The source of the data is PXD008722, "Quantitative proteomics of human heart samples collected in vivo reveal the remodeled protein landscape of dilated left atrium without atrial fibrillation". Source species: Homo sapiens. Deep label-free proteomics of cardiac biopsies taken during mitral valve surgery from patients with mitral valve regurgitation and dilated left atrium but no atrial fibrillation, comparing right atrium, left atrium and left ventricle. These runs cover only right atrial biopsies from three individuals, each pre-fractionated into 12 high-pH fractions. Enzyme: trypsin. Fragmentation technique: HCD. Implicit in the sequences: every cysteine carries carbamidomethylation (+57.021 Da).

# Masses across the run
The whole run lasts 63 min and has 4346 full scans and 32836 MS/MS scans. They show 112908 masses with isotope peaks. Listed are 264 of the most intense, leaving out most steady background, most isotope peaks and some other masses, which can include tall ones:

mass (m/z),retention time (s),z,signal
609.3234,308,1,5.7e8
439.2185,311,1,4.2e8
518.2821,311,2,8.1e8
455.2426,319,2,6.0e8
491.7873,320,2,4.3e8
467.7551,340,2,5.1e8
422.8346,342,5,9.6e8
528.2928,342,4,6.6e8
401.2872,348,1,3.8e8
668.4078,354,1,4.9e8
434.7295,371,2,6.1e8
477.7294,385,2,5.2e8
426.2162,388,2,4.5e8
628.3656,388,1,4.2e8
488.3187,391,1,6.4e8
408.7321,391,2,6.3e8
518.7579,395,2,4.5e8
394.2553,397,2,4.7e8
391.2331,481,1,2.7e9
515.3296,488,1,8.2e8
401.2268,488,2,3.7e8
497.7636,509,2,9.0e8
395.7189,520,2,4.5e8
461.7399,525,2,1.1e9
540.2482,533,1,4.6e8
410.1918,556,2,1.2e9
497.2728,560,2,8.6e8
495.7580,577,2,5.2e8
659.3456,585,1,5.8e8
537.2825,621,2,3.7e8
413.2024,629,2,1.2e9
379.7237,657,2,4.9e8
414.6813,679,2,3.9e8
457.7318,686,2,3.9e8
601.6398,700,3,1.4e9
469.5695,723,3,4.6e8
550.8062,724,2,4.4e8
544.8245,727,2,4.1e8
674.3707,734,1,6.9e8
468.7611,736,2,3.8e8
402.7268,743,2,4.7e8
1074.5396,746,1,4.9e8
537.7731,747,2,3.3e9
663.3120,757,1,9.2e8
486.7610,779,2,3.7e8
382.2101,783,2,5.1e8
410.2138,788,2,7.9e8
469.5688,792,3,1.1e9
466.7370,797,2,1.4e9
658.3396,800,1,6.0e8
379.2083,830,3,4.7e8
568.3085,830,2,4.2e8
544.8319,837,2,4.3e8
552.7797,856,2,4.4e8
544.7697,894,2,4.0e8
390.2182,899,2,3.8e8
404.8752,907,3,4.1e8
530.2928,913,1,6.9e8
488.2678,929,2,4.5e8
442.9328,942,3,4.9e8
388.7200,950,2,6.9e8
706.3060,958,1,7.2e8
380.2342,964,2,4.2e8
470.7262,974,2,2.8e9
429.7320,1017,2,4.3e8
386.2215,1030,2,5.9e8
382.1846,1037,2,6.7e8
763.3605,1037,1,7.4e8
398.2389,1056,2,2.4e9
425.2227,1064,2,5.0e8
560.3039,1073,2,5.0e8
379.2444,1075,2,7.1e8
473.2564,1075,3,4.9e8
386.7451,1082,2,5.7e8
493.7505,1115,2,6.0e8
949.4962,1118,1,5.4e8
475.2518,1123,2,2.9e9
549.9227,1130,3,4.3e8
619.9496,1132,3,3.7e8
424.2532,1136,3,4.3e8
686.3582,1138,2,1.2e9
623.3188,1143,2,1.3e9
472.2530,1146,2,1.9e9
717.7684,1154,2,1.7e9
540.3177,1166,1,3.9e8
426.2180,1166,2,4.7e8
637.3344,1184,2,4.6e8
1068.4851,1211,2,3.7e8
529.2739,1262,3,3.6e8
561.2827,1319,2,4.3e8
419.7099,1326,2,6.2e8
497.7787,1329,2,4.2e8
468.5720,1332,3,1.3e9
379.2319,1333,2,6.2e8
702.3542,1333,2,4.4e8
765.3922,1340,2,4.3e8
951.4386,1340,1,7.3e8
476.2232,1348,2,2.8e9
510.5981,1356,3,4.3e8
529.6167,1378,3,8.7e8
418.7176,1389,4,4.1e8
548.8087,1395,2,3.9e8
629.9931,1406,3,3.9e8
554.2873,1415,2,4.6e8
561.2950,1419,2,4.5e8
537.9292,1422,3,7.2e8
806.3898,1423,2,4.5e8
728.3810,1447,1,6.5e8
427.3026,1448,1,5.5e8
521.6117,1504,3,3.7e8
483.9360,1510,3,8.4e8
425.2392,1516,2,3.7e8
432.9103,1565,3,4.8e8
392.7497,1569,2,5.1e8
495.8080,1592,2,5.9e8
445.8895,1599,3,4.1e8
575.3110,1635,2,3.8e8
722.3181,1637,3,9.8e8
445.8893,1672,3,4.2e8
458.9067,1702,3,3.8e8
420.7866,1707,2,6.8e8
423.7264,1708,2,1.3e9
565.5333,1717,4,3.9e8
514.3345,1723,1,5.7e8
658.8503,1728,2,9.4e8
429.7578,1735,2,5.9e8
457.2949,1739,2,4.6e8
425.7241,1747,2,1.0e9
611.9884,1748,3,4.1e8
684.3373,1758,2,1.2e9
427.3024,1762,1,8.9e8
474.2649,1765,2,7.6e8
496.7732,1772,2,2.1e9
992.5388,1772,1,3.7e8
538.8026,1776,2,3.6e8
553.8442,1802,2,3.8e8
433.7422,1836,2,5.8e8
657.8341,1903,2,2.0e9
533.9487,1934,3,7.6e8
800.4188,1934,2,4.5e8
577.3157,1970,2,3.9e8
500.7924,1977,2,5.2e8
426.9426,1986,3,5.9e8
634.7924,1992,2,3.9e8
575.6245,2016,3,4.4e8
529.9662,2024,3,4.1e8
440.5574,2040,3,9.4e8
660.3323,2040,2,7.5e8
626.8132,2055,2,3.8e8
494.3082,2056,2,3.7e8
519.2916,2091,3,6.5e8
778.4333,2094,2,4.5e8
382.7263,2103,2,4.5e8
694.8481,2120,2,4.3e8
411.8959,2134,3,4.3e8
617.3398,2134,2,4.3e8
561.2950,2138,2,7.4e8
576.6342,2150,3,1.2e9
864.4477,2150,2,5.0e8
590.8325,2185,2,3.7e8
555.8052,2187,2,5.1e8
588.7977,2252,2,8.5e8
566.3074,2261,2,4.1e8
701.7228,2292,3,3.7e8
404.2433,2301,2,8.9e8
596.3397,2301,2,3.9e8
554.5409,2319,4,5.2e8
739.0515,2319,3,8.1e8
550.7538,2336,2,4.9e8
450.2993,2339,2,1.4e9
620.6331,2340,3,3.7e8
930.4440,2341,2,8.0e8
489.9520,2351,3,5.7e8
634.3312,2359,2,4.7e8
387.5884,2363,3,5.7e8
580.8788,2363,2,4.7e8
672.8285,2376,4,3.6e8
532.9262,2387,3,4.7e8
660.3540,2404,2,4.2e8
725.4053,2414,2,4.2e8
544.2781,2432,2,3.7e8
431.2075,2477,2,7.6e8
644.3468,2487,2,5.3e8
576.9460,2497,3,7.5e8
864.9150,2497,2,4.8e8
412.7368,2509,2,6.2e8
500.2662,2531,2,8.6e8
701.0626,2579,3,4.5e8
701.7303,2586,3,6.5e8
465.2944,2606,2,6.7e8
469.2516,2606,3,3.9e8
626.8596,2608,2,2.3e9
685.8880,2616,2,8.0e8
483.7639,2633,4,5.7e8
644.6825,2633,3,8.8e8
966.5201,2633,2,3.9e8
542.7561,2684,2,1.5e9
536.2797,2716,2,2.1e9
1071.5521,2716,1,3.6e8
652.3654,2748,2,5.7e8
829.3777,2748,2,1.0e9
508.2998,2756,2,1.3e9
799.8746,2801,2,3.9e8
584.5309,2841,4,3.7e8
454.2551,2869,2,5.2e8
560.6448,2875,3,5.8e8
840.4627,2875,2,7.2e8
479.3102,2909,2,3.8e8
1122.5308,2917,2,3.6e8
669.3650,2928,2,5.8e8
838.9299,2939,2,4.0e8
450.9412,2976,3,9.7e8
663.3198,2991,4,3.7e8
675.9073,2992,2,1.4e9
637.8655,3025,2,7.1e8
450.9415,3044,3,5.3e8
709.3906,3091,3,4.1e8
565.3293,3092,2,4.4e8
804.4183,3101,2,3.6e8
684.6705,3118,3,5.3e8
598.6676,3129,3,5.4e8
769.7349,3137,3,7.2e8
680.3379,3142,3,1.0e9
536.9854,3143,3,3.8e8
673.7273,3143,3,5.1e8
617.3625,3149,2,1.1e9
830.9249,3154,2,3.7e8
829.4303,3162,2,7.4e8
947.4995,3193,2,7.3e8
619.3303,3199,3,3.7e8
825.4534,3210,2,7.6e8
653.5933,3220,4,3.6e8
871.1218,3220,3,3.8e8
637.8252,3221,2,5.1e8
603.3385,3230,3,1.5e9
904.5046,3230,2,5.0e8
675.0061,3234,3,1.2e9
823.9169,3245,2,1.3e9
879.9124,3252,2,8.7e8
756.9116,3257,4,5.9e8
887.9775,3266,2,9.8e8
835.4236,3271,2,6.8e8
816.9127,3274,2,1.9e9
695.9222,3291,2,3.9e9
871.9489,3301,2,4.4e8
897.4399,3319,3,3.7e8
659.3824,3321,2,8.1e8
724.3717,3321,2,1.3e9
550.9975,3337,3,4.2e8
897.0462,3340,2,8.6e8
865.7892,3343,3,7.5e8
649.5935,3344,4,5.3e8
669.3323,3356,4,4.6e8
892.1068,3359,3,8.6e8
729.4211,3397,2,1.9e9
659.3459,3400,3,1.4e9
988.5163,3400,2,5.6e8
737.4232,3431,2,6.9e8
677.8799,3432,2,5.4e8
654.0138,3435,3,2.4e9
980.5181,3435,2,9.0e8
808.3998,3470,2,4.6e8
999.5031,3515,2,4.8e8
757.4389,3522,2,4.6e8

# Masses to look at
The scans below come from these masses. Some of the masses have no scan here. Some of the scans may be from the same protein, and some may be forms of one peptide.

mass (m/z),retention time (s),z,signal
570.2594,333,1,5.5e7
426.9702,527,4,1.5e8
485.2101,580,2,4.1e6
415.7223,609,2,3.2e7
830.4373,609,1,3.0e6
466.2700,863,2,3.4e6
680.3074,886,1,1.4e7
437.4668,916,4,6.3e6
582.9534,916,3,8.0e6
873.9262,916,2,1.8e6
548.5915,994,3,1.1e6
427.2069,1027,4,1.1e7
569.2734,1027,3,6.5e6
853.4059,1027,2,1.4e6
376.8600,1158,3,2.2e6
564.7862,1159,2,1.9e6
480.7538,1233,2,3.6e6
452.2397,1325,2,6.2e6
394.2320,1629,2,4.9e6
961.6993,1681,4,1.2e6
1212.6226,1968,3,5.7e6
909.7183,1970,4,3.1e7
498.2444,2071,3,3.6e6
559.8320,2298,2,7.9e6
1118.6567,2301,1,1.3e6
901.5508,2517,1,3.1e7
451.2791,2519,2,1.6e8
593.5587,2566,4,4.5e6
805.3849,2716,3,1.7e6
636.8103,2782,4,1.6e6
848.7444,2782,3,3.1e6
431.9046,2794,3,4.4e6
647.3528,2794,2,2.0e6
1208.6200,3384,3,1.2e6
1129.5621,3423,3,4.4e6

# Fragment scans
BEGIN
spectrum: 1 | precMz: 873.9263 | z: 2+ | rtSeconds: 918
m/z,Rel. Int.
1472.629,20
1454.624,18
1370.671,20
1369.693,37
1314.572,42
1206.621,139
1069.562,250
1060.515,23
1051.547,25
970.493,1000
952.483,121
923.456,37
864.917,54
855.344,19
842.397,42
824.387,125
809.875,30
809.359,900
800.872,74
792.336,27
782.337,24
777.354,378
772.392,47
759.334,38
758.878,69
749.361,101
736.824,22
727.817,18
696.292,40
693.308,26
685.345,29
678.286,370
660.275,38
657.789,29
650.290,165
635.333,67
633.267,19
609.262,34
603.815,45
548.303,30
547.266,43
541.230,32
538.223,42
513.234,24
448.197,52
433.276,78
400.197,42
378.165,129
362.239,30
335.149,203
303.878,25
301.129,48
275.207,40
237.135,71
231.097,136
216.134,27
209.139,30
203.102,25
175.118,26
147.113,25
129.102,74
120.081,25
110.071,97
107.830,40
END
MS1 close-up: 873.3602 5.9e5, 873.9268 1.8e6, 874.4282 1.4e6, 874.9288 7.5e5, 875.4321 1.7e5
Top candidate: TEFYHVPTHSDASKK - 0.99
From: PDZ and LIM domain protein 5 (PDLIM5, Q96HC4)
Identified fragments:
mz,ion
110.071,imm H
120.081,imm F
129.102,y1-H2O
147.113,y1
203.102,a2
209.139,int. HV-CO
216.134,int. SK
231.097,b2
237.135,int. HV
275.207,y2
301.129,int. YH
362.239,y3
378.165,b3
400.197,int. YHV
433.276,y4
448.197,int. FYH
513.234,a4
538.223,int. PTHSD
541.230,b4
547.266,int. FYHV
548.303,y5
603.815,y11^2
609.262,int. PTHSDA
635.333,y6
650.290,a5
657.789,b11^2
660.275,b5-H2O
678.286,b5
685.345,y12^2
693.308,b12^2
727.817,b13-H2O^2
736.824,b13^2
749.361,a6
758.878,y13^2
772.392,y7
777.354,b6
800.872,b14^2
864.917,prec-H2O^2
952.483,y9-H2O
970.493,y9
1051.547,y10-H2O
1069.562,y10
1206.621,y11
1314.572,b11
1369.693,y12
1454.624,b13-H2O
1472.629,b13

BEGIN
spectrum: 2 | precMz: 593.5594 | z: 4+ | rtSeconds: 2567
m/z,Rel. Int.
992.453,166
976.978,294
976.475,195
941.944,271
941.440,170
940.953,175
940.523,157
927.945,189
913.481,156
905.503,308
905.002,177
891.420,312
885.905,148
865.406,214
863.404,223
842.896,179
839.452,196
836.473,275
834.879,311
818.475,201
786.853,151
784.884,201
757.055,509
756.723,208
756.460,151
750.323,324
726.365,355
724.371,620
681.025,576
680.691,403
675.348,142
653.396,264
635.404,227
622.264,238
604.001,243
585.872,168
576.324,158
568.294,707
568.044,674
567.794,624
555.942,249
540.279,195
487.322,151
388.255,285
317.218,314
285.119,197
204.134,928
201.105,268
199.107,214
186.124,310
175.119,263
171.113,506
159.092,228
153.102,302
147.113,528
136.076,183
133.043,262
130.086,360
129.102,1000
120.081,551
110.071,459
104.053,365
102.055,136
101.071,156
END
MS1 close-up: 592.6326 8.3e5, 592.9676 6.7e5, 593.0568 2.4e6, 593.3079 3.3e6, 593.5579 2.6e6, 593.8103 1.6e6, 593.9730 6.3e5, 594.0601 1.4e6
Top candidate: TPMCAHCNQVIRGPFLVALGK via the M+2 peak - 0.99
From: PDZ and LIM domain protein 5 (PDLIM5, Q96HC4)
Identified fragments:
mz,ion
101.071,imm Q
104.053,imm M
110.071,imm H
120.081,imm F
129.102,y1-H2O
130.086,y1-NH3
133.043,imm C(cam)
147.113,y1
171.113,a2
186.124,y2-H2O
199.107,b2
204.134,y2
317.218,y3
388.255,y4
487.322,y5
567.794,y20^4
568.044,y20^4 13C
568.294,y20^4 13C2
585.872,y11^2
635.404,y12^2
680.691,y18^3
681.025,y18^3 13C
724.371,y19^3
756.460,y14^2
756.723,y20^3
757.055,y20^3 13C
836.473,y15^2
905.002,y16^2
905.503,y16^2 13C
940.523,y17^2
941.944,b16^2

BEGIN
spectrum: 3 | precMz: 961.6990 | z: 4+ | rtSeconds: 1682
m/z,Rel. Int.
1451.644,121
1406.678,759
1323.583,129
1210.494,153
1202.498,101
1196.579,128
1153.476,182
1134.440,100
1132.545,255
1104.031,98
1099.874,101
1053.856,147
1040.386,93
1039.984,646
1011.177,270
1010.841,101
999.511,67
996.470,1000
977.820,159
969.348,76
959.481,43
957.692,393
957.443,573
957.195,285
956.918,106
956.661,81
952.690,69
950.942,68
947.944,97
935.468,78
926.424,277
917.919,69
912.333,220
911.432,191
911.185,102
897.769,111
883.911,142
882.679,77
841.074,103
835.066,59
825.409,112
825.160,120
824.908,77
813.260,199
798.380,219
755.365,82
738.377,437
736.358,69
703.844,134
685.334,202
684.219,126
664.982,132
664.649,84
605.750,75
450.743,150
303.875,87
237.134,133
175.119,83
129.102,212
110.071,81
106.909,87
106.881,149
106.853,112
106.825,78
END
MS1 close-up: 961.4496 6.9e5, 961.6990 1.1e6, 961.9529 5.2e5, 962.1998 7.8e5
Top candidate: SDDNDHEVGALGLQQGKSPGAGNPEPEQDCAARAPVR via the M+1 peak - 0.99
From: Myosin light chain kinase 3 (MYLK3, Q32MK0)
Identified fragments:
mz,ion
110.071,imm H
175.119,y1
450.743,y8^2
605.750,b12^2
664.649,y19^3
664.982,y19^3 13C
684.219,b6
685.334,y12^2
736.358,y21^3
755.365,y22^3
798.380,y14^2
813.260,b7
883.911,y16^2
912.333,b8
917.919,b18-NH3^2
926.424,b18^2
947.944,y18^2
957.195,prec-NH3^4
957.443,prec-NH3^4 13C
957.692,prec-NH3^4 13C2
969.348,b9
977.820,y29^3
996.470,y19^2
1010.841,y30^3
1011.177,y30^3 13C
1039.984,y20^2
1040.386,b10
1053.856,y31^3
1104.031,y21^2
1132.545,y22^2
1153.476,b11
1196.579,y23^2
1210.494,b12
1323.583,b13
1451.644,b14

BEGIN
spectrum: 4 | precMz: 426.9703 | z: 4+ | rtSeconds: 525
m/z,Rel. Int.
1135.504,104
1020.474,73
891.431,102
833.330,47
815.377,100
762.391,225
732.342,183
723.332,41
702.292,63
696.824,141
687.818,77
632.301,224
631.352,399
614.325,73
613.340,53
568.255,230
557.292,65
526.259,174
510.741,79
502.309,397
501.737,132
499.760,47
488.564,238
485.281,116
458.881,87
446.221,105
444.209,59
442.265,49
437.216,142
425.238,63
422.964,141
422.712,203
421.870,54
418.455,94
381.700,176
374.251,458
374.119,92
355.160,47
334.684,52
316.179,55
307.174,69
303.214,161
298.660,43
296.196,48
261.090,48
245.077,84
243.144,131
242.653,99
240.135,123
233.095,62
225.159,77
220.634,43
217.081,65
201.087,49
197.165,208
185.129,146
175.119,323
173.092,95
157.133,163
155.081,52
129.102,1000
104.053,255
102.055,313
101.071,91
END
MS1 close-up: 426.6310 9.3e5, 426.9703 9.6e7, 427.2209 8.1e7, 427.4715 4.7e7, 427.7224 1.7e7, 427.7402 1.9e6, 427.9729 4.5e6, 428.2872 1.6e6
Top candidate: unknown

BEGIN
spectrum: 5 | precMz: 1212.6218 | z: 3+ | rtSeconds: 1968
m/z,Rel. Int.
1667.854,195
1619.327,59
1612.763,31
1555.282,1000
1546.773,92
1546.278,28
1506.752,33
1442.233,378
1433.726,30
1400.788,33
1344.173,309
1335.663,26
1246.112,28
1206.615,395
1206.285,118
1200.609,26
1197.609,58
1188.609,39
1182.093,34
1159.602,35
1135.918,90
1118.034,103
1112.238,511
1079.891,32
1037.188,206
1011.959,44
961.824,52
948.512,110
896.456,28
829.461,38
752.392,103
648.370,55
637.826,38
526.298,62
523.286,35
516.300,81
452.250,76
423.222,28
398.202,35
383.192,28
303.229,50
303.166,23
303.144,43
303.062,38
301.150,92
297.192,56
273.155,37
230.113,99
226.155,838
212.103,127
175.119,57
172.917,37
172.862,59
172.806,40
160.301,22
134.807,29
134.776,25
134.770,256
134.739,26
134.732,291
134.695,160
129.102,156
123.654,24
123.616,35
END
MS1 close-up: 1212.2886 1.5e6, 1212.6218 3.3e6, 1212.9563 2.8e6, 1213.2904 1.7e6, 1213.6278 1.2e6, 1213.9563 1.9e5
Top candidate: ASAAPKPEPVPVQKPTVTSVCSETSQELAEGQRR via the M+1 peak - 0.90
From: a variant or close relative of PDZ and LIM domain protein 5 (PDLIM5, Q96HC4)
Identified fragments:
mz,ion
175.119,y1
212.103,b3-H2O
226.155,int. PK
230.113,b3
273.155,a4
297.192,int. APK
301.150,b4
398.202,b5
423.222,int. PEPV
452.250,int. PKPE
516.300,y4
523.286,b11^2
526.298,b6
637.826,y11^2
648.370,int. PKPEPV
752.392,b8
829.461,y7
948.512,b10
1118.034,y20^2
1135.918,y31^3
1159.602,y32^3
1182.093,y21^2
1188.609,y33^3
1206.285,prec-H2O^3
1206.615,prec-NH3^3
1246.112,y22^2
1335.663,y24-NH3^2
1344.173,y24^2
1400.788,b14
1433.726,y26-NH3^2
1442.233,y26^2
1506.752,y27^2
1546.278,y28-H2O^2
1546.773,y28-NH3^2
1555.282,y28^2
1619.327,y29^2
1667.854,y30^2

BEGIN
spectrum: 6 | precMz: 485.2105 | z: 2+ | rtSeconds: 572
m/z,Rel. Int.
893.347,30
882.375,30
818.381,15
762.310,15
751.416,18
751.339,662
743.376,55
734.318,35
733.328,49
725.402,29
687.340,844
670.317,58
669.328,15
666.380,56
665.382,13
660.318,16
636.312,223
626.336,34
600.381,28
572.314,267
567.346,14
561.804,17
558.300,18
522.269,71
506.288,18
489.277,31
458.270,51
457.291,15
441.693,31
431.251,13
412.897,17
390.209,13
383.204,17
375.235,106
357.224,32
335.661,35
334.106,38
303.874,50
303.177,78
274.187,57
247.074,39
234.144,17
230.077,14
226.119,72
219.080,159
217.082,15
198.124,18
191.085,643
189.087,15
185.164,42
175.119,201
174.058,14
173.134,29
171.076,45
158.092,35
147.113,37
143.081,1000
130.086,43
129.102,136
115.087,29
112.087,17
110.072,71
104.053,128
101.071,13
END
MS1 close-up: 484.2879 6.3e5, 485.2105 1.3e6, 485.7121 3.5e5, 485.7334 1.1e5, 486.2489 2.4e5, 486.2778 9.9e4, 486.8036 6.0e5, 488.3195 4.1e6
Top candidate: SMDNM[Oxidation]TVR - 0.99
From: Adrenodoxin, mitochondrial (FDX1, P10109)
Identified fragments:
mz,ion
104.053,imm M
112.087,imm R-NH3
158.092,y1-NH3
175.119,y1
191.085,a2
219.080,b2
230.077,int. DN
247.074,int. MD
274.187,y2
334.106,b3
357.224,y3-H2O
375.235,y3
441.693,y7^2
458.270,y4-CH4SO
522.269,y4
572.314,y5-CH4SO
636.312,y5
687.340,y6-CH4SO
733.328,y6-H2O
734.318,y6-NH3
751.339,y6
818.381,y7-CH4SO
882.375,y7

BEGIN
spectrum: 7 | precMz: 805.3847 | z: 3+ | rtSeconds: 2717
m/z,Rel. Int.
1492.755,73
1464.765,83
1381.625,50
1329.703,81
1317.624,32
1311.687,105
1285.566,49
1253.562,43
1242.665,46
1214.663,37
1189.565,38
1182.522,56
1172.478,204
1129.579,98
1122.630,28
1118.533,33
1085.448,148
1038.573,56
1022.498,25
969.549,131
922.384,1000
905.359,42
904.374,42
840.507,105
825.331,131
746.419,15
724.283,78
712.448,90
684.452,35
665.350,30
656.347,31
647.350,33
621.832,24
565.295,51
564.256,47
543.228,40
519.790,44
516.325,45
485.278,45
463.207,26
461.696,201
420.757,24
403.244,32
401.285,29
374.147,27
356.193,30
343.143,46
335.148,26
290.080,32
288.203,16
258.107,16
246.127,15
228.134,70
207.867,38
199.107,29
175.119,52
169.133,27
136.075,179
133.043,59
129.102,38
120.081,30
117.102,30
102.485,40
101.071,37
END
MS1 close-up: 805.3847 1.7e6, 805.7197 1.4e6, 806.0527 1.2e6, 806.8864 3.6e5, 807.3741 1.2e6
Top candidate: VFRLPVQECLSYPTCTQCR - 0.99
From: Plexin-B2 (PLXNB2, O15031)
Identified fragments:
mz,ion
101.071,imm Q
120.081,imm F
133.043,imm C(cam)
136.075,imm Y
175.119,y1
199.107,int. PT
228.134,int. VQ
258.107,int. QE
290.080,int. EC
335.148,y2
403.244,b3
420.757,b7^2
461.696,y7^2
463.207,y3
485.278,b8^2
516.325,b4
543.228,y8^2
564.256,y4
565.295,b9^2
621.832,b10^2
656.347,b11-H2O^2
665.350,b11^2
684.452,a6
712.448,b6
724.283,y5
825.331,y6
840.507,b7
904.374,y7-H2O
905.359,y7-NH3
922.384,y7
969.549,b8
1085.448,y8
1129.579,b9
1172.478,y9
1214.663,a10
1242.665,b10
1285.566,y10
1311.687,b11-H2O
1329.703,b11
1464.765,a12
1492.755,b12

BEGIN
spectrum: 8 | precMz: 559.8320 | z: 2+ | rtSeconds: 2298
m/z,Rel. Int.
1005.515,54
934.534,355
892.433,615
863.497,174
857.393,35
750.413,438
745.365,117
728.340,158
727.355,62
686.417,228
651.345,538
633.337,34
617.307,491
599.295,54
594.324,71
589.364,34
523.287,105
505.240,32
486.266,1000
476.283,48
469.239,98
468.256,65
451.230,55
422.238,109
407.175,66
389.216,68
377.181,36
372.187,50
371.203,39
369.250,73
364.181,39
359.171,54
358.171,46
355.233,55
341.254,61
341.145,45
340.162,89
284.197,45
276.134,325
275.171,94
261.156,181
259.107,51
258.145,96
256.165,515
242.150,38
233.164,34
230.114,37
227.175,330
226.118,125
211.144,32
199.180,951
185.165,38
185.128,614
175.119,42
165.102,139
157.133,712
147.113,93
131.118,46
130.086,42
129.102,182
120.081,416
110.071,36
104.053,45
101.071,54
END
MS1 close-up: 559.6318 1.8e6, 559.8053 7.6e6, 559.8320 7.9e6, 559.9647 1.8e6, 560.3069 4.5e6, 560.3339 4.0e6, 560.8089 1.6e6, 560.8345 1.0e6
Top candidate: AIALVGATFQK - 0.99
From: Myosin light chain kinase 3 (MYLK3, Q32MK0)
Identified fragments:
mz,ion
101.071,imm Q
120.081,imm F
129.102,y1-H2O
130.086,y1-NH3
147.113,y1
157.133,a2
185.128,b2
230.114,int. GAT
256.165,b3
258.145,y2-NH3
275.171,y2
276.134,int. FQ
284.197,int. ALV
341.254,a4
359.171,int. TFQ-H2O
369.250,b4
377.181,int. TFQ
422.238,y3
523.287,y4
594.324,y5
633.337,y6-H2O
651.345,y6
750.413,y7
863.497,y8
934.534,y9
Further peaks fit a co-eluting peptide: LIFQMPQNK/2 at m/z 559.81, with b2 227.175, y2 261.156, y3 389.216, y4 486.266, y5 617.307, y6 745.365, y7 892.433, y8 1005.515

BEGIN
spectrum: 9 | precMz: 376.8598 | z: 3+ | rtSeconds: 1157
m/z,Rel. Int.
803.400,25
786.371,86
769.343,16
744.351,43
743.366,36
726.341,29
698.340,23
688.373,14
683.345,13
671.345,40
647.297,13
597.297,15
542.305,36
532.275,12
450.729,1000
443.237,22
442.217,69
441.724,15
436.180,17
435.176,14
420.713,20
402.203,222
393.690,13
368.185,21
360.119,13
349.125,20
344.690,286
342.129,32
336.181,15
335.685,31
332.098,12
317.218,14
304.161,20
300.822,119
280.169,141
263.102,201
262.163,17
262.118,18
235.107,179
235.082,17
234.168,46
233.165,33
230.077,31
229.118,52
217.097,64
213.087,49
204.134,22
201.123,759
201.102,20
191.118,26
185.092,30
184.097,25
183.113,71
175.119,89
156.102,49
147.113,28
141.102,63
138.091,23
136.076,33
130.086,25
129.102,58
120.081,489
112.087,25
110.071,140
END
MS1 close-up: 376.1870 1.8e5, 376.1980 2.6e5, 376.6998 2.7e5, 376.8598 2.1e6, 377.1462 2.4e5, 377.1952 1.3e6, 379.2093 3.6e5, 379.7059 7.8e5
Top candidate: DLPDEVRER - 0.99
From: Serine/threonine-protein phosphatase 6 regulatory subunit 3 (PPP6R3, Q5H9R7)
Identified fragments:
mz,ion
112.087,imm R-NH3
175.119,y1
185.092,int. PD-CO
201.123,a2
213.087,int. PD
229.118,b2
280.169,y4^2
300.822,y7^3
304.161,y2
335.685,y5-H2O^2
342.129,int. PDE
344.690,y5^2
393.690,y6-NH3^2
402.203,y6^2
441.724,y7-H2O^2
442.217,y7-NH3^2
443.237,y3-NH3
450.729,y7^2
542.305,y4-NH3
597.297,int. PDEVR
671.345,y5-NH3
688.373,y5
726.341,int. PDEVRE
786.371,y6-NH3
803.400,y6

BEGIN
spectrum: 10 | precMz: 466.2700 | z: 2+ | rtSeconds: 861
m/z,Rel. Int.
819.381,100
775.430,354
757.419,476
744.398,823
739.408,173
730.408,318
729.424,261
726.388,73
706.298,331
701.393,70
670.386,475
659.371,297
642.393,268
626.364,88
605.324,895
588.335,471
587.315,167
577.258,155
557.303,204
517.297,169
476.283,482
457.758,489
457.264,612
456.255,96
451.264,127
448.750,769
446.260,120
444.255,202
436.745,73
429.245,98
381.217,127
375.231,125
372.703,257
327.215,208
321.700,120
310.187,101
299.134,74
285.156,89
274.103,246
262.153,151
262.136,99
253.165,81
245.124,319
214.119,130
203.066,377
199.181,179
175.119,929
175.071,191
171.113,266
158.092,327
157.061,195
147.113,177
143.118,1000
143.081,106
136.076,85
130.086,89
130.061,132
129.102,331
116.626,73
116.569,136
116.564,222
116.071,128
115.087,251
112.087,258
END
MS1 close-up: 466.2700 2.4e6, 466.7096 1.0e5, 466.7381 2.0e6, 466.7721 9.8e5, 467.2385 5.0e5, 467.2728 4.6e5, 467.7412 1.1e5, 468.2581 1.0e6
Top candidate: GLRETLSR - 0.99
From: Protein Z-dependent protease inhibitor (SERPINA10, Q9UK55)
Identified fragments:
mz,ion
112.087,imm R-NH3
143.118,a2
158.092,y1-NH3
171.113,b2
175.119,y1
245.124,y2-NH3
262.153,y2
310.187,b3-NH3
327.215,b3
372.703,y6-NH3^2
375.231,y3
381.217,y6^2
429.245,y7-NH3^2
456.255,b4
457.264,prec-H2O^2
457.758,prec-NH3^2
476.283,y4
557.303,b5
587.315,y5-H2O
605.324,y5
642.393,a6
670.386,b6
729.424,a7
739.408,b7-H2O
744.398,y6-NH3
757.419,b7

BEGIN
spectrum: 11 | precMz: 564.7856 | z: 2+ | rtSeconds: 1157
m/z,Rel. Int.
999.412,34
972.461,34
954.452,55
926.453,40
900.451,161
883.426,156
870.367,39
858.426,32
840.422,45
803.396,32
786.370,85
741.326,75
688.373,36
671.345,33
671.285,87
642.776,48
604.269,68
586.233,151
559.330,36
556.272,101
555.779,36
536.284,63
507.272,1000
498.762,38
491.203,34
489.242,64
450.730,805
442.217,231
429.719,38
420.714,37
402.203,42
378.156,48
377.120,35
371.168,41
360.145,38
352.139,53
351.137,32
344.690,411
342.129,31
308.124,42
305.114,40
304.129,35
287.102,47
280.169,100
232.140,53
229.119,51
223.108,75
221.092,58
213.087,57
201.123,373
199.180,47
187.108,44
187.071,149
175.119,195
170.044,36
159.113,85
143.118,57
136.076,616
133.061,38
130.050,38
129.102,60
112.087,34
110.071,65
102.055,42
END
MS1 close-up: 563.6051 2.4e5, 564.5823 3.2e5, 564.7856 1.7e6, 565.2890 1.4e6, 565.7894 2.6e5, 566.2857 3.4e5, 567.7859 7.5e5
Same neutral mass as scan 9, in a different charge state and at about the same time. The peaks in common include scan 9's b2, y1, y4^2, y5, y5^2, y6, y6^2 and y7^2.
Top candidate: DLPDEVRER - 0.99
From: Serine/threonine-protein phosphatase 6 regulatory subunit 3 (PPP6R3, Q5H9R7)
Identified fragments:
mz,ion
102.055,imm E
112.087,imm R-NH3
175.119,y1
201.123,a2
213.087,int. PD
229.119,b2
280.169,y4^2
342.129,int. PDE
344.690,y5^2
402.203,y6^2
442.217,y7-NH3^2
450.730,y7^2
498.762,y8-NH3^2
507.272,y8^2
555.779,prec-H2O^2
556.272,prec-NH3^2
559.330,y4
671.345,y5-NH3
688.373,y5
786.370,y6-NH3
803.396,y6
883.426,y7-NH3
900.451,y7
926.453,a8
954.452,b8
Further peaks fit a co-eluting peptide: VSYGIGDEEHDQEGR/3 at m/z 564.25, with b2 187.108, y2 232.140, y4 489.242, y5 604.269, y6 741.326, y7 870.367, y8 999.412

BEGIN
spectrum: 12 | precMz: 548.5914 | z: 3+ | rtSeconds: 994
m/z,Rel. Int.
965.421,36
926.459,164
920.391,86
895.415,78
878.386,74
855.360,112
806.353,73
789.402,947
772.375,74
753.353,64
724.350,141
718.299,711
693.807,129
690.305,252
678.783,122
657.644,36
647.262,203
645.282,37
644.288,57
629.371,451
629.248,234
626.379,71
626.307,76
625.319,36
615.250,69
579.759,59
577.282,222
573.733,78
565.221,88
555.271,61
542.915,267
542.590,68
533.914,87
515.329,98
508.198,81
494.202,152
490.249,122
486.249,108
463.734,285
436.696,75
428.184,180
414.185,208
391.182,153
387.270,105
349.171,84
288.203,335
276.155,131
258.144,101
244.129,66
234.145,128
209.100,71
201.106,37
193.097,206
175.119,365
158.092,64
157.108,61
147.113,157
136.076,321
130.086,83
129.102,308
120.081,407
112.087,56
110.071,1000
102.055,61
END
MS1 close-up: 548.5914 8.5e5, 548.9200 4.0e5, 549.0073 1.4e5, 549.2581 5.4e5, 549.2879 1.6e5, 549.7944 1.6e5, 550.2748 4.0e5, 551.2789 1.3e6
Top candidate: no peptide assigned

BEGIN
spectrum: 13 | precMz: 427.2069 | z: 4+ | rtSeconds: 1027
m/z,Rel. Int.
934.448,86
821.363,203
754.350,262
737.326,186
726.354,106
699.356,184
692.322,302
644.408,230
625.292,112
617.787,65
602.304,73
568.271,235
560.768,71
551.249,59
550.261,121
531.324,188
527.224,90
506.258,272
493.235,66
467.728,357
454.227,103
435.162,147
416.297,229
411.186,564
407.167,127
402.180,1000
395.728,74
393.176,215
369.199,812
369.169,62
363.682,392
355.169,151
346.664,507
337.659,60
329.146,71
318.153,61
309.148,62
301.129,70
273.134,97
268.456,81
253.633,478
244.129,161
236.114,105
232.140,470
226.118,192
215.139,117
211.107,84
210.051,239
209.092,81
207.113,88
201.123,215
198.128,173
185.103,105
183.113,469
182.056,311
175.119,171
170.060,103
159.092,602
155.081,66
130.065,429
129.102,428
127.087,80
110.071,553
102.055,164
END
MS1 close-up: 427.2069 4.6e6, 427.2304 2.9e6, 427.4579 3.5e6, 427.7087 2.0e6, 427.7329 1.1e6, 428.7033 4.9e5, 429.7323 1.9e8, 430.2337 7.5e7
Top candidate: EVDKNWLEGEHHGR - 0.99
From: Vinexin (SORBS3, O60504)
Identified fragments:
mz,ion
102.055,a1
110.071,imm H
159.092,imm W
175.119,y1
185.103,y3^2
201.123,a2
211.107,b2-H2O
232.140,y2
244.129,int. DK
253.633,y4^2
273.134,int. NW-CO
301.129,int. NW
309.148,y5-H2O^2
318.153,y5^2
337.659,y6-H2O^2
346.664,y6^2
369.199,y3
402.180,y7-H2O^2
411.186,y7^2
454.227,b4-H2O
467.728,y8^2
493.235,y12^3
506.258,y4
560.768,y9^2
568.271,b5-H2O
617.787,y10^2
692.322,y6
754.350,b6-H2O
821.363,y7
934.448,y8

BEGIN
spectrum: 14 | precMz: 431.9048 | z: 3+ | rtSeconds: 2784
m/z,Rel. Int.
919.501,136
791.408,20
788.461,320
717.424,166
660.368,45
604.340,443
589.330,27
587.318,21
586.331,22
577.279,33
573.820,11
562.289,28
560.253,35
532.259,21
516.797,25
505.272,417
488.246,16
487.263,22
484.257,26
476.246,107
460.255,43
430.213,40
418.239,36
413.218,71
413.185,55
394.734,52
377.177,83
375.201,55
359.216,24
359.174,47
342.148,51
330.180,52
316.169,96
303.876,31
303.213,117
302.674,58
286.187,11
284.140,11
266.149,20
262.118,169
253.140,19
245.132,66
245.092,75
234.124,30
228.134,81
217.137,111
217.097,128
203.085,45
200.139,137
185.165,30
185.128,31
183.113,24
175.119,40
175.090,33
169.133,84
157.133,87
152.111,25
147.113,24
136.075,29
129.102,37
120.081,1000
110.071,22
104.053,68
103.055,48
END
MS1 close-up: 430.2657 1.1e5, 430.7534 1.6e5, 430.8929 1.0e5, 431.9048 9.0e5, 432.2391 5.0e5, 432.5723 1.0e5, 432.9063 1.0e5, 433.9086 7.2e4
Top candidate: FNLMAIVSDRK - 0.99
From: Ubiquitin carboxyl-terminal hydrolase isozyme L5 (UCHL5, Q9Y5K5)
Identified fragments:
mz,ion
104.053,imm M
120.081,imm F
129.102,y1-H2O
147.113,y1
152.111,y2^2
157.133,int. AI-CO
175.090,int. MA-CO
185.128,int. AI
200.139,int. NL-CO
203.085,int. MA
217.137,int. LM-CO
228.134,int. NL
234.124,a2
245.092,b2-NH3
245.132,int. LM
253.140,y4^2
262.118,b2
286.187,y2-NH3
302.674,y5^2
303.213,y2
316.169,int. LMA
359.174,int. NLM
359.216,y6^2
375.201,b3
394.734,y7^2
418.239,y3
430.213,int. NLMA
460.255,y8^2
487.263,y4-H2O
488.246,y4-NH3
505.272,y4
516.797,y9^2
560.253,b5-NH3
573.820,y10^2
577.279,b5
586.331,y5-H2O
587.318,y5-NH3
604.340,y5
717.424,y6
788.461,y7
919.501,y8

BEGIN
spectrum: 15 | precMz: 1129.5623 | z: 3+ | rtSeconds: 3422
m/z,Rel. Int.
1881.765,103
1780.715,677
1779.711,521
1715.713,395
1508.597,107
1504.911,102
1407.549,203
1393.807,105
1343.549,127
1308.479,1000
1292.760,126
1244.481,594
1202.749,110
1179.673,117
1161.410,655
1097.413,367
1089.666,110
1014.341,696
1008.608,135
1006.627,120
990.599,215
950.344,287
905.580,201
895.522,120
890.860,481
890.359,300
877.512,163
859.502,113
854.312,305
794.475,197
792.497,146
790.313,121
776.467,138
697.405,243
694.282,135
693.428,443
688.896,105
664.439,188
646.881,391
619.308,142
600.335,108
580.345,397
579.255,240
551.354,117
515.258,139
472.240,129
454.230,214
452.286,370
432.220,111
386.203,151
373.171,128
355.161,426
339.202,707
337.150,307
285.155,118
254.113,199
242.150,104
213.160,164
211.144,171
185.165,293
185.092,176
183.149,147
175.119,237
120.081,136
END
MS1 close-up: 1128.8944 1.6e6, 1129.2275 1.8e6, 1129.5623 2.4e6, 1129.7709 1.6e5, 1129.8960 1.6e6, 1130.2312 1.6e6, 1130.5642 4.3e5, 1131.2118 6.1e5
Top candidate: LVPLQIQLTTLGNLTPSSTVFFCCDM[Oxidation]QER via the M+2 peak - 0.99
From: Isochorismatase domain-containing protein 1 (ISOC1, Q96CN7)
Identified fragments:
mz,ion
120.081,imm F
175.119,y1
185.165,a2
213.160,b2
285.155,int. LGN
339.202,int. PLQ
373.171,int. TPSS
386.203,int. TLGN
432.220,y3
452.286,int. PLQI
472.240,int. PSSTV
515.258,y4-CH4SO
551.354,b5
579.255,y4
580.345,int. PLQIQ
619.308,int. PSSTVF
664.439,b6
693.428,int. PLQIQL
694.282,y5
790.313,y6-CH4SO
792.497,b7
854.312,y6
890.359,y14^2
890.860,y14^2 13C
905.580,b8
950.344,y7-CH4SO
1006.627,b9
1014.341,y7
1089.666,b10-H2O
1097.413,y8-CH4SO
1161.410,y8
1202.749,b11-H2O
1244.481,y9-CH4SO
1308.479,y9
1343.549,y10-CH4SO
1407.549,y10
1504.911,b14
1508.597,y11
1715.713,y14-CH4SO
1779.711,y14
1780.715,y14 13C

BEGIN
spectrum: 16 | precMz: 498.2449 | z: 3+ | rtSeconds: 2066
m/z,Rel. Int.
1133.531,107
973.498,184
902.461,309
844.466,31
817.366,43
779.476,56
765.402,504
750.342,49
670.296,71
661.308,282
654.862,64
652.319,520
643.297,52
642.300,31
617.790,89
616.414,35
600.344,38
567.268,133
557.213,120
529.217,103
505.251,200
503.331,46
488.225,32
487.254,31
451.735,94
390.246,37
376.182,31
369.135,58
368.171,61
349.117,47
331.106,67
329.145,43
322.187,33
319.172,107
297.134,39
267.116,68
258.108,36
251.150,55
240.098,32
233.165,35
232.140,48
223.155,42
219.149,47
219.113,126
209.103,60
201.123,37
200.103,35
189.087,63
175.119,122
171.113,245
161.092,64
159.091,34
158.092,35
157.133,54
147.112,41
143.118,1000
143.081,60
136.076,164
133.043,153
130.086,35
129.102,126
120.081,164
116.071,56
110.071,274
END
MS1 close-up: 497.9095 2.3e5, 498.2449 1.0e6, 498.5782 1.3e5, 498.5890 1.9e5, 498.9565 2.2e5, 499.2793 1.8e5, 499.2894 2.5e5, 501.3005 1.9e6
Top candidate: no confident match

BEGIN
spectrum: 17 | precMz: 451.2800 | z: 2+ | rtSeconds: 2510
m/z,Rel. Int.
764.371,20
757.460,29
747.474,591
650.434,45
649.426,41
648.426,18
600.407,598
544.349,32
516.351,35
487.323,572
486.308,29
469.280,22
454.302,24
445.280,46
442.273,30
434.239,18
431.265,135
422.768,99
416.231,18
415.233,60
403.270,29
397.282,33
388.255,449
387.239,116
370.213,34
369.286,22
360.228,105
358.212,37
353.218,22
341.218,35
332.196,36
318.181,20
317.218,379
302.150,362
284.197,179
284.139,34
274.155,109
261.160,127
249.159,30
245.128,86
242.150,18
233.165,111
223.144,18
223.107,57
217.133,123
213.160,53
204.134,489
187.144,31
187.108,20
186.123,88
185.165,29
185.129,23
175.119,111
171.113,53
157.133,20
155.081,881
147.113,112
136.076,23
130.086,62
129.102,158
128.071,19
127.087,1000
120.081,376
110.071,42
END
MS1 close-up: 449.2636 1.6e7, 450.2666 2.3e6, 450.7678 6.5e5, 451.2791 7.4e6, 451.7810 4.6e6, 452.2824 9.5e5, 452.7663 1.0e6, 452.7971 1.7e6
Top candidate: GPFLVALGK - 0.99
From: PDZ and LIM domain protein 5 (PDLIM5, Q96HC4)
Identified fragments:
mz,ion
120.081,imm F
127.087,a2
129.102,y1-H2O
130.086,y1-NH3
147.113,y1
155.081,b2
157.133,int. AL-CO
171.113,int. VA
185.129,int. AL
185.165,int. LV-CO
186.123,y2-H2O
187.108,y2-NH3
204.134,y2
213.160,int. LV
217.133,int. PF-CO
233.165,int. FL-CO
242.150,int. ALG
245.128,int. PF
261.160,int. FL
274.155,a3
284.139,b3-H2O
284.197,int. LVA
302.150,b3
317.218,y3
341.218,int. VALG
358.212,int. PFL
360.228,int. FLV
387.239,a4
388.255,y4
397.282,int. LVAL
415.233,b4
422.768,y8^2
431.265,int. FLVA
442.273,prec-H2O^2
487.323,y5
600.407,y6
747.474,y7

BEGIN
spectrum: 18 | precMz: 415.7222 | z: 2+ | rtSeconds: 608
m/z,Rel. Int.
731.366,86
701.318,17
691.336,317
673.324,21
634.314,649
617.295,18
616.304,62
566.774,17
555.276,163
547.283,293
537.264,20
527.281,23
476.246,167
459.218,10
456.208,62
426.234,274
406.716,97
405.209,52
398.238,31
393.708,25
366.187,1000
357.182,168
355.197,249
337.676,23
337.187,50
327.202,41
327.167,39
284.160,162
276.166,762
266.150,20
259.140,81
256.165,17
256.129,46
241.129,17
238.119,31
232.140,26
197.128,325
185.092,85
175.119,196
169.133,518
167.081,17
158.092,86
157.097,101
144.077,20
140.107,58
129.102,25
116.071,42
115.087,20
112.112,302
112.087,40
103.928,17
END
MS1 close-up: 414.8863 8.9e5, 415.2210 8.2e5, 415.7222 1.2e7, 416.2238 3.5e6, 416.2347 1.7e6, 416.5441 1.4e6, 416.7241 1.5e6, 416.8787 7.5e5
Top candidate: VPSDKER - 0.95
From: F-actin-uncapping protein LRRC16A (CARMIL1, Q5VZK9) (or a close relative)
Identified fragments:
mz,ion
112.087,imm R-NH3
157.097,int. PS-CO
158.092,y1-NH3
167.081,int. PS-H2O
169.133,a2
175.119,y1
185.092,int. PS
197.128,b2
256.165,a3
266.150,b3-H2O
284.160,b3
357.182,y6-H2O^2
366.187,y6^2
406.716,prec-H2O^2
527.281,b5
547.283,y4
616.304,y5-H2O
634.314,y5
731.366,y6

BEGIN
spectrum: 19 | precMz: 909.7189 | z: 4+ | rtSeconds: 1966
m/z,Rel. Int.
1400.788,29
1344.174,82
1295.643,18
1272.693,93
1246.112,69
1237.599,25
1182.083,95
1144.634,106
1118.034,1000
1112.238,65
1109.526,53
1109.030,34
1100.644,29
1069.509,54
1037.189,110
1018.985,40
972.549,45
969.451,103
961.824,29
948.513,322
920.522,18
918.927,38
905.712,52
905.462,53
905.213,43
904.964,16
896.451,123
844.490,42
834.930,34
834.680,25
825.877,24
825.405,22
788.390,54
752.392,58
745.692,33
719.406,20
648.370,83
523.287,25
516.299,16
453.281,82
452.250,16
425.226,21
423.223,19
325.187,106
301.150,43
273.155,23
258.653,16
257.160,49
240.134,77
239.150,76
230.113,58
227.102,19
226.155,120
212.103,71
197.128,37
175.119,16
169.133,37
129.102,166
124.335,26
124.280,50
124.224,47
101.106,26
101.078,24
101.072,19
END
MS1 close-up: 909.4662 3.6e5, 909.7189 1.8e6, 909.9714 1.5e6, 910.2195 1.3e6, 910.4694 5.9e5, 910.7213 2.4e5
Top candidate: ASAAPKPEPVPVQKPTVTSVCSETSQELAEGQRR via the M+1 peak - 0.99
From: a variant or close relative of PDZ and LIM domain protein 5 (PDLIM5, Q96HC4)
Identified fragments:
mz,ion
101.072,imm Q
101.106,imm K
169.133,int. PV-CO
175.119,y1
197.128,int. PV
212.103,b3-H2O
226.155,int. PK
227.102,int. PE
230.113,b3
240.134,int. AAP
257.160,int. QK
258.653,y4^2
273.155,a4
301.150,b4
325.187,int. PVQ
423.223,int. PEPV
425.226,b9^2
452.250,int. PKPE
453.281,int. PVQK
516.299,y4
523.287,b11^2
648.370,int. PKPEPV
745.692,y20^3
752.392,b8
788.390,y21^3
825.877,y14^2
896.451,y24^3
904.964,prec-H2O^4
905.213,prec-NH3^4
905.462,prec-NH3^4 13C
905.712,prec-NH3^4 13C2
918.927,y16^2
920.522,a10
948.513,b10
961.824,y26^3
969.451,y17^2
1018.985,y18^2
1037.189,y28^3
1069.509,y19^2
1109.030,y20-H2O^2
1109.526,y20-NH3^2
1112.238,y30^3
1118.034,y20^2
1144.634,b12
1182.083,y21^2
1237.599,y22-NH3^2
1246.112,y22^2
1272.693,b13
1295.643,y23^2
1344.174,y24^2
1400.788,b14

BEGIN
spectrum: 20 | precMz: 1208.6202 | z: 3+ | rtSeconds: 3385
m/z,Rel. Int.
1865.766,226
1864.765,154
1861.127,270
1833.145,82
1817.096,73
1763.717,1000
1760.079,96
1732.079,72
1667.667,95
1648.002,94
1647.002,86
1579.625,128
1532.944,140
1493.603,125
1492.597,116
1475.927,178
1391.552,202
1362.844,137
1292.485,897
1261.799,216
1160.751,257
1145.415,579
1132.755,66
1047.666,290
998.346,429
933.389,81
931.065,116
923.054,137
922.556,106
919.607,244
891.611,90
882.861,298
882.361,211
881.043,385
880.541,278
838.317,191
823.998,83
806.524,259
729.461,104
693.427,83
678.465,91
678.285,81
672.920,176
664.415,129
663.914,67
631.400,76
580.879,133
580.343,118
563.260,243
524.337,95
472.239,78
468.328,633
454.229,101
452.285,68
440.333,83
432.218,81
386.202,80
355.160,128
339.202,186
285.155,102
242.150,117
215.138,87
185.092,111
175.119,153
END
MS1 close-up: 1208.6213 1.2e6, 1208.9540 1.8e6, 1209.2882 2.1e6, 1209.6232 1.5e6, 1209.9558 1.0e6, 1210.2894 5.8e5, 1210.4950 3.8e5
Top candidate: VRLVPLQIQLTTLGNLTPSSTVFFCCDMQER - 0.99
From: Isochorismatase domain-containing protein 1 (ISOC1, Q96CN7)
Identified fragments:
mz,ion
175.119,y1
185.092,int. PS
215.138,int. LT
242.150,int. LQ
285.155,int. LGN
339.202,int. PLQ
386.202,int. TLGN
432.218,y3
440.333,a4
452.285,int. PLQI
468.328,b4
472.239,int. PSSTV
524.337,b9^2
563.260,y4
580.343,int. PLQIQ
580.879,b10^2
631.400,b11^2
672.920,b12-H2O^2
678.285,y5
678.465,b6
693.427,int. PLQIQL
729.461,b13-H2O^2
806.524,b7
823.998,b15^2
838.317,y6
880.541,b16^2
881.043,b16^2 13C
882.361,y14^2
882.861,y14^2 13C
891.611,a8
919.607,b8
922.556,b17-NH3^2
923.054,b17-NH3^2 13C
931.065,b17^2
998.346,y7
1047.666,b9
1132.755,a10
1145.415,y8
1160.751,b10
1261.799,b11
1292.485,y9
1362.844,b12
1391.552,y10
1475.927,b13
1492.597,y11
1493.603,y11 13C
1532.944,b14
1579.625,y12
1647.002,b15
1648.002,b15 13C
1732.079,a16
1760.079,b16
1763.717,y14
1861.127,b17
1864.765,y15
1865.766,y15 13C

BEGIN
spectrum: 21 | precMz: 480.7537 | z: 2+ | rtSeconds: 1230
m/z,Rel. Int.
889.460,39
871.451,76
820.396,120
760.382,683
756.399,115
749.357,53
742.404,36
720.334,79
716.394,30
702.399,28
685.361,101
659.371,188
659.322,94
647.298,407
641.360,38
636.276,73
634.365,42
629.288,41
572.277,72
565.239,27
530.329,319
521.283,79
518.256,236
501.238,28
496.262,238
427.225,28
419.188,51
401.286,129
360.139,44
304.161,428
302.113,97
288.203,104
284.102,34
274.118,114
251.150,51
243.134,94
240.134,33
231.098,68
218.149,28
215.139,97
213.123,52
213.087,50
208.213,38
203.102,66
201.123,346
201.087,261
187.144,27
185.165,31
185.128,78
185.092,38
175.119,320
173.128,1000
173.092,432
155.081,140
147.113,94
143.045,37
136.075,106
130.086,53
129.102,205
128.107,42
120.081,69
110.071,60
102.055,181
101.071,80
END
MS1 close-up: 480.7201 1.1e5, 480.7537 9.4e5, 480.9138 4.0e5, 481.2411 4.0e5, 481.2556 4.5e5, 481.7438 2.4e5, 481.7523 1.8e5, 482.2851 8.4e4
Top candidate: TVIEVDER - 0.99
From: Protein Z-dependent protease inhibitor (SERPINA10, Q9UK55)
Identified fragments:
mz,ion
102.055,imm E
173.128,a2
175.119,y1
201.123,b2
215.139,int. IE-CO
243.134,int. IE
304.161,y2
419.188,y3
518.256,y4
629.288,y5-H2O
647.298,y5
760.382,y6

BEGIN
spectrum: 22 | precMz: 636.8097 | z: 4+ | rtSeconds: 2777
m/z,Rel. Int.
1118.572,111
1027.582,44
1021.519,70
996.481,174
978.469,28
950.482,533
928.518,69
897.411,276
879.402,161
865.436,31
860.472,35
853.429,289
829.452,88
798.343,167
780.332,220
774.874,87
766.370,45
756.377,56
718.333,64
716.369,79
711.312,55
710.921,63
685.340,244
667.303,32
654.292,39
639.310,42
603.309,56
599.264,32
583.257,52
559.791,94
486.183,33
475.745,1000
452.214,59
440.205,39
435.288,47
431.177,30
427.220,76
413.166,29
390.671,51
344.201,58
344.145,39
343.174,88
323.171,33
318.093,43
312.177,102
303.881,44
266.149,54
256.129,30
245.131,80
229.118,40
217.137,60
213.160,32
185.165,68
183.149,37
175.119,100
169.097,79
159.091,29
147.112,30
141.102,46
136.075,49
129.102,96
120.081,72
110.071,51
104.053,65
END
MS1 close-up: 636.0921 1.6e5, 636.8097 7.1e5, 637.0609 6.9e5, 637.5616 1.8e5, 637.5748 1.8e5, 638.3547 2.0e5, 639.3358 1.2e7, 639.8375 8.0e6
Top candidate: MPPGAEAGSVVLDDSPAPPAPFEHR - 0.98
From: Myosin light chain kinase 3 (MYLK3, Q32MK0)
Identified fragments:
mz,ion
104.053,imm M
110.071,imm H
120.081,imm F
141.102,int. PA-CO
169.097,int. PA
175.119,y1
185.165,int. VL-CO
213.160,int. VL
229.118,y5^3
256.129,int. SPA
266.149,int. PAP
312.177,y2
318.093,int. DDS
323.171,int. PPGA
343.174,y5^2
344.145,int. LDD
427.220,y7^2
431.177,int. LDDS
452.214,int. PPGAE
475.745,y8^2
559.791,y10^2
583.257,b6
603.309,y11^2
639.310,int. PPAPFE
654.292,b7
685.340,y5
711.312,b8
718.333,y13^2
756.377,y6
774.874,y14^2
780.332,b9-H2O
798.343,b9
853.429,y7
865.436,y16-NH3^2
879.402,b10-H2O
897.411,b10
950.482,y8
978.469,b11-H2O
996.481,b11
1021.519,y9
1118.572,y10

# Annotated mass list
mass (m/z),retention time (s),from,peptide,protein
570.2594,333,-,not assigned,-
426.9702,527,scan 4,not assigned,-
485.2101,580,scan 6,SMDNM[Oxidation]TVR,FDX1
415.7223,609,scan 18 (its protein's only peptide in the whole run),VPSDKER,CARMIL1 (or a close relative) (rests on one peptide)
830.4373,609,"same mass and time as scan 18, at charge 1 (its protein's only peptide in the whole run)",VPSDKER,CARMIL1 (or a close relative) (rests on one peptide)
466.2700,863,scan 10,GLRETLSR,SERPINA10
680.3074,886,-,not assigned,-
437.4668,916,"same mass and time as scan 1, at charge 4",TEFYHVPTHSDASKK,PDLIM5
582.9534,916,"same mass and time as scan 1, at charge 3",TEFYHVPTHSDASKK,PDLIM5
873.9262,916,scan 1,TEFYHVPTHSDASKK,PDLIM5
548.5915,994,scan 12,not assigned,-
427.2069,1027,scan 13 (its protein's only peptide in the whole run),EVDKNWLEGEHHGR,SORBS3 (rests on one peptide)
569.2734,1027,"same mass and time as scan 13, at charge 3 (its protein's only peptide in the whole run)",EVDKNWLEGEHHGR,SORBS3 (rests on one peptide)
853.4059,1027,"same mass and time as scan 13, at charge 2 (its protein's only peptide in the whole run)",EVDKNWLEGEHHGR,SORBS3 (rests on one peptide)
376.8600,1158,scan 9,DLPDEVRER,PPP6R3
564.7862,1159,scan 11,DLPDEVRER,PPP6R3
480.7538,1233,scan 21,TVIEVDER,SERPINA10
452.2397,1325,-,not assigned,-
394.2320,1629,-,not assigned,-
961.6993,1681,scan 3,SDDNDHEVGALGLQQGKSPGAGNPEPEQDCAARAPVR via the M+1 peak,MYLK3
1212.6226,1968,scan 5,ASAAPKPEPVPVQKPTVTSVCSETSQELAEGQRR via the M+1 peak,a variant or close relative of PDLIM5
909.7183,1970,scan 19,ASAAPKPEPVPVQKPTVTSVCSETSQELAEGQRR via the M+1 peak,a variant or close relative of PDLIM5
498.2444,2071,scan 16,not assigned,-
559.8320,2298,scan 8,AIALVGATFQK,MYLK3
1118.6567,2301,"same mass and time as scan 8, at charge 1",AIALVGATFQK,MYLK3
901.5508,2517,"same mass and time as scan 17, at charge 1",GPFLVALGK,PDLIM5
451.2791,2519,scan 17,GPFLVALGK,PDLIM5
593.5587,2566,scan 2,TPMCAHCNQVIRGPFLVALGK via the M+2 peak,PDLIM5
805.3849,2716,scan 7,VFRLPVQECLSYPTCTQCR,PLXNB2
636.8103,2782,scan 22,MPPGAEAGSVVLDDSPAPPAPFEHR,MYLK3
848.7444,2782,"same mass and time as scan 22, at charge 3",MPPGAEAGSVVLDDSPAPPAPFEHR,MYLK3
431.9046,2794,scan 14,FNLMAIVSDRK,UCHL5
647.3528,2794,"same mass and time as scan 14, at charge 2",FNLMAIVSDRK,UCHL5
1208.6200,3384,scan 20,VRLVPLQIQLTTLGNLTPSSTVFFCCDMQER,ISOC1
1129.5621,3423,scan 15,LVPLQIQLTTLGNLTPSSTVFFCCDM[Oxidation]QER via the M+2 peak,ISOC1

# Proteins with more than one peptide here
- Scans 1, 2, 5, 17 and 19: 4 peptides of PDZ and LIM domain protein 5 (PDLIM5, Q96HC4) or of its close relatives.
- Scans 3, 8 and 22: 3 peptides of Myosin light chain kinase 3 (MYLK3, Q32MK0). These scans cover residues 124-134, 433-469 and 476-500 of its 819 residues.
- Scans 10 and 21: 2 peptides of Protein Z-dependent protease inhibitor (SERPINA10, Q9UK55). These scans cover residues 147-154 and 386-393 of its 444 residues.
- Scans 15 and 20: 2 peptides of Isochorismatase domain-containing protein 1 (ISOC1, Q96CN7). These scans cover residues 95-125 of its 298 residues.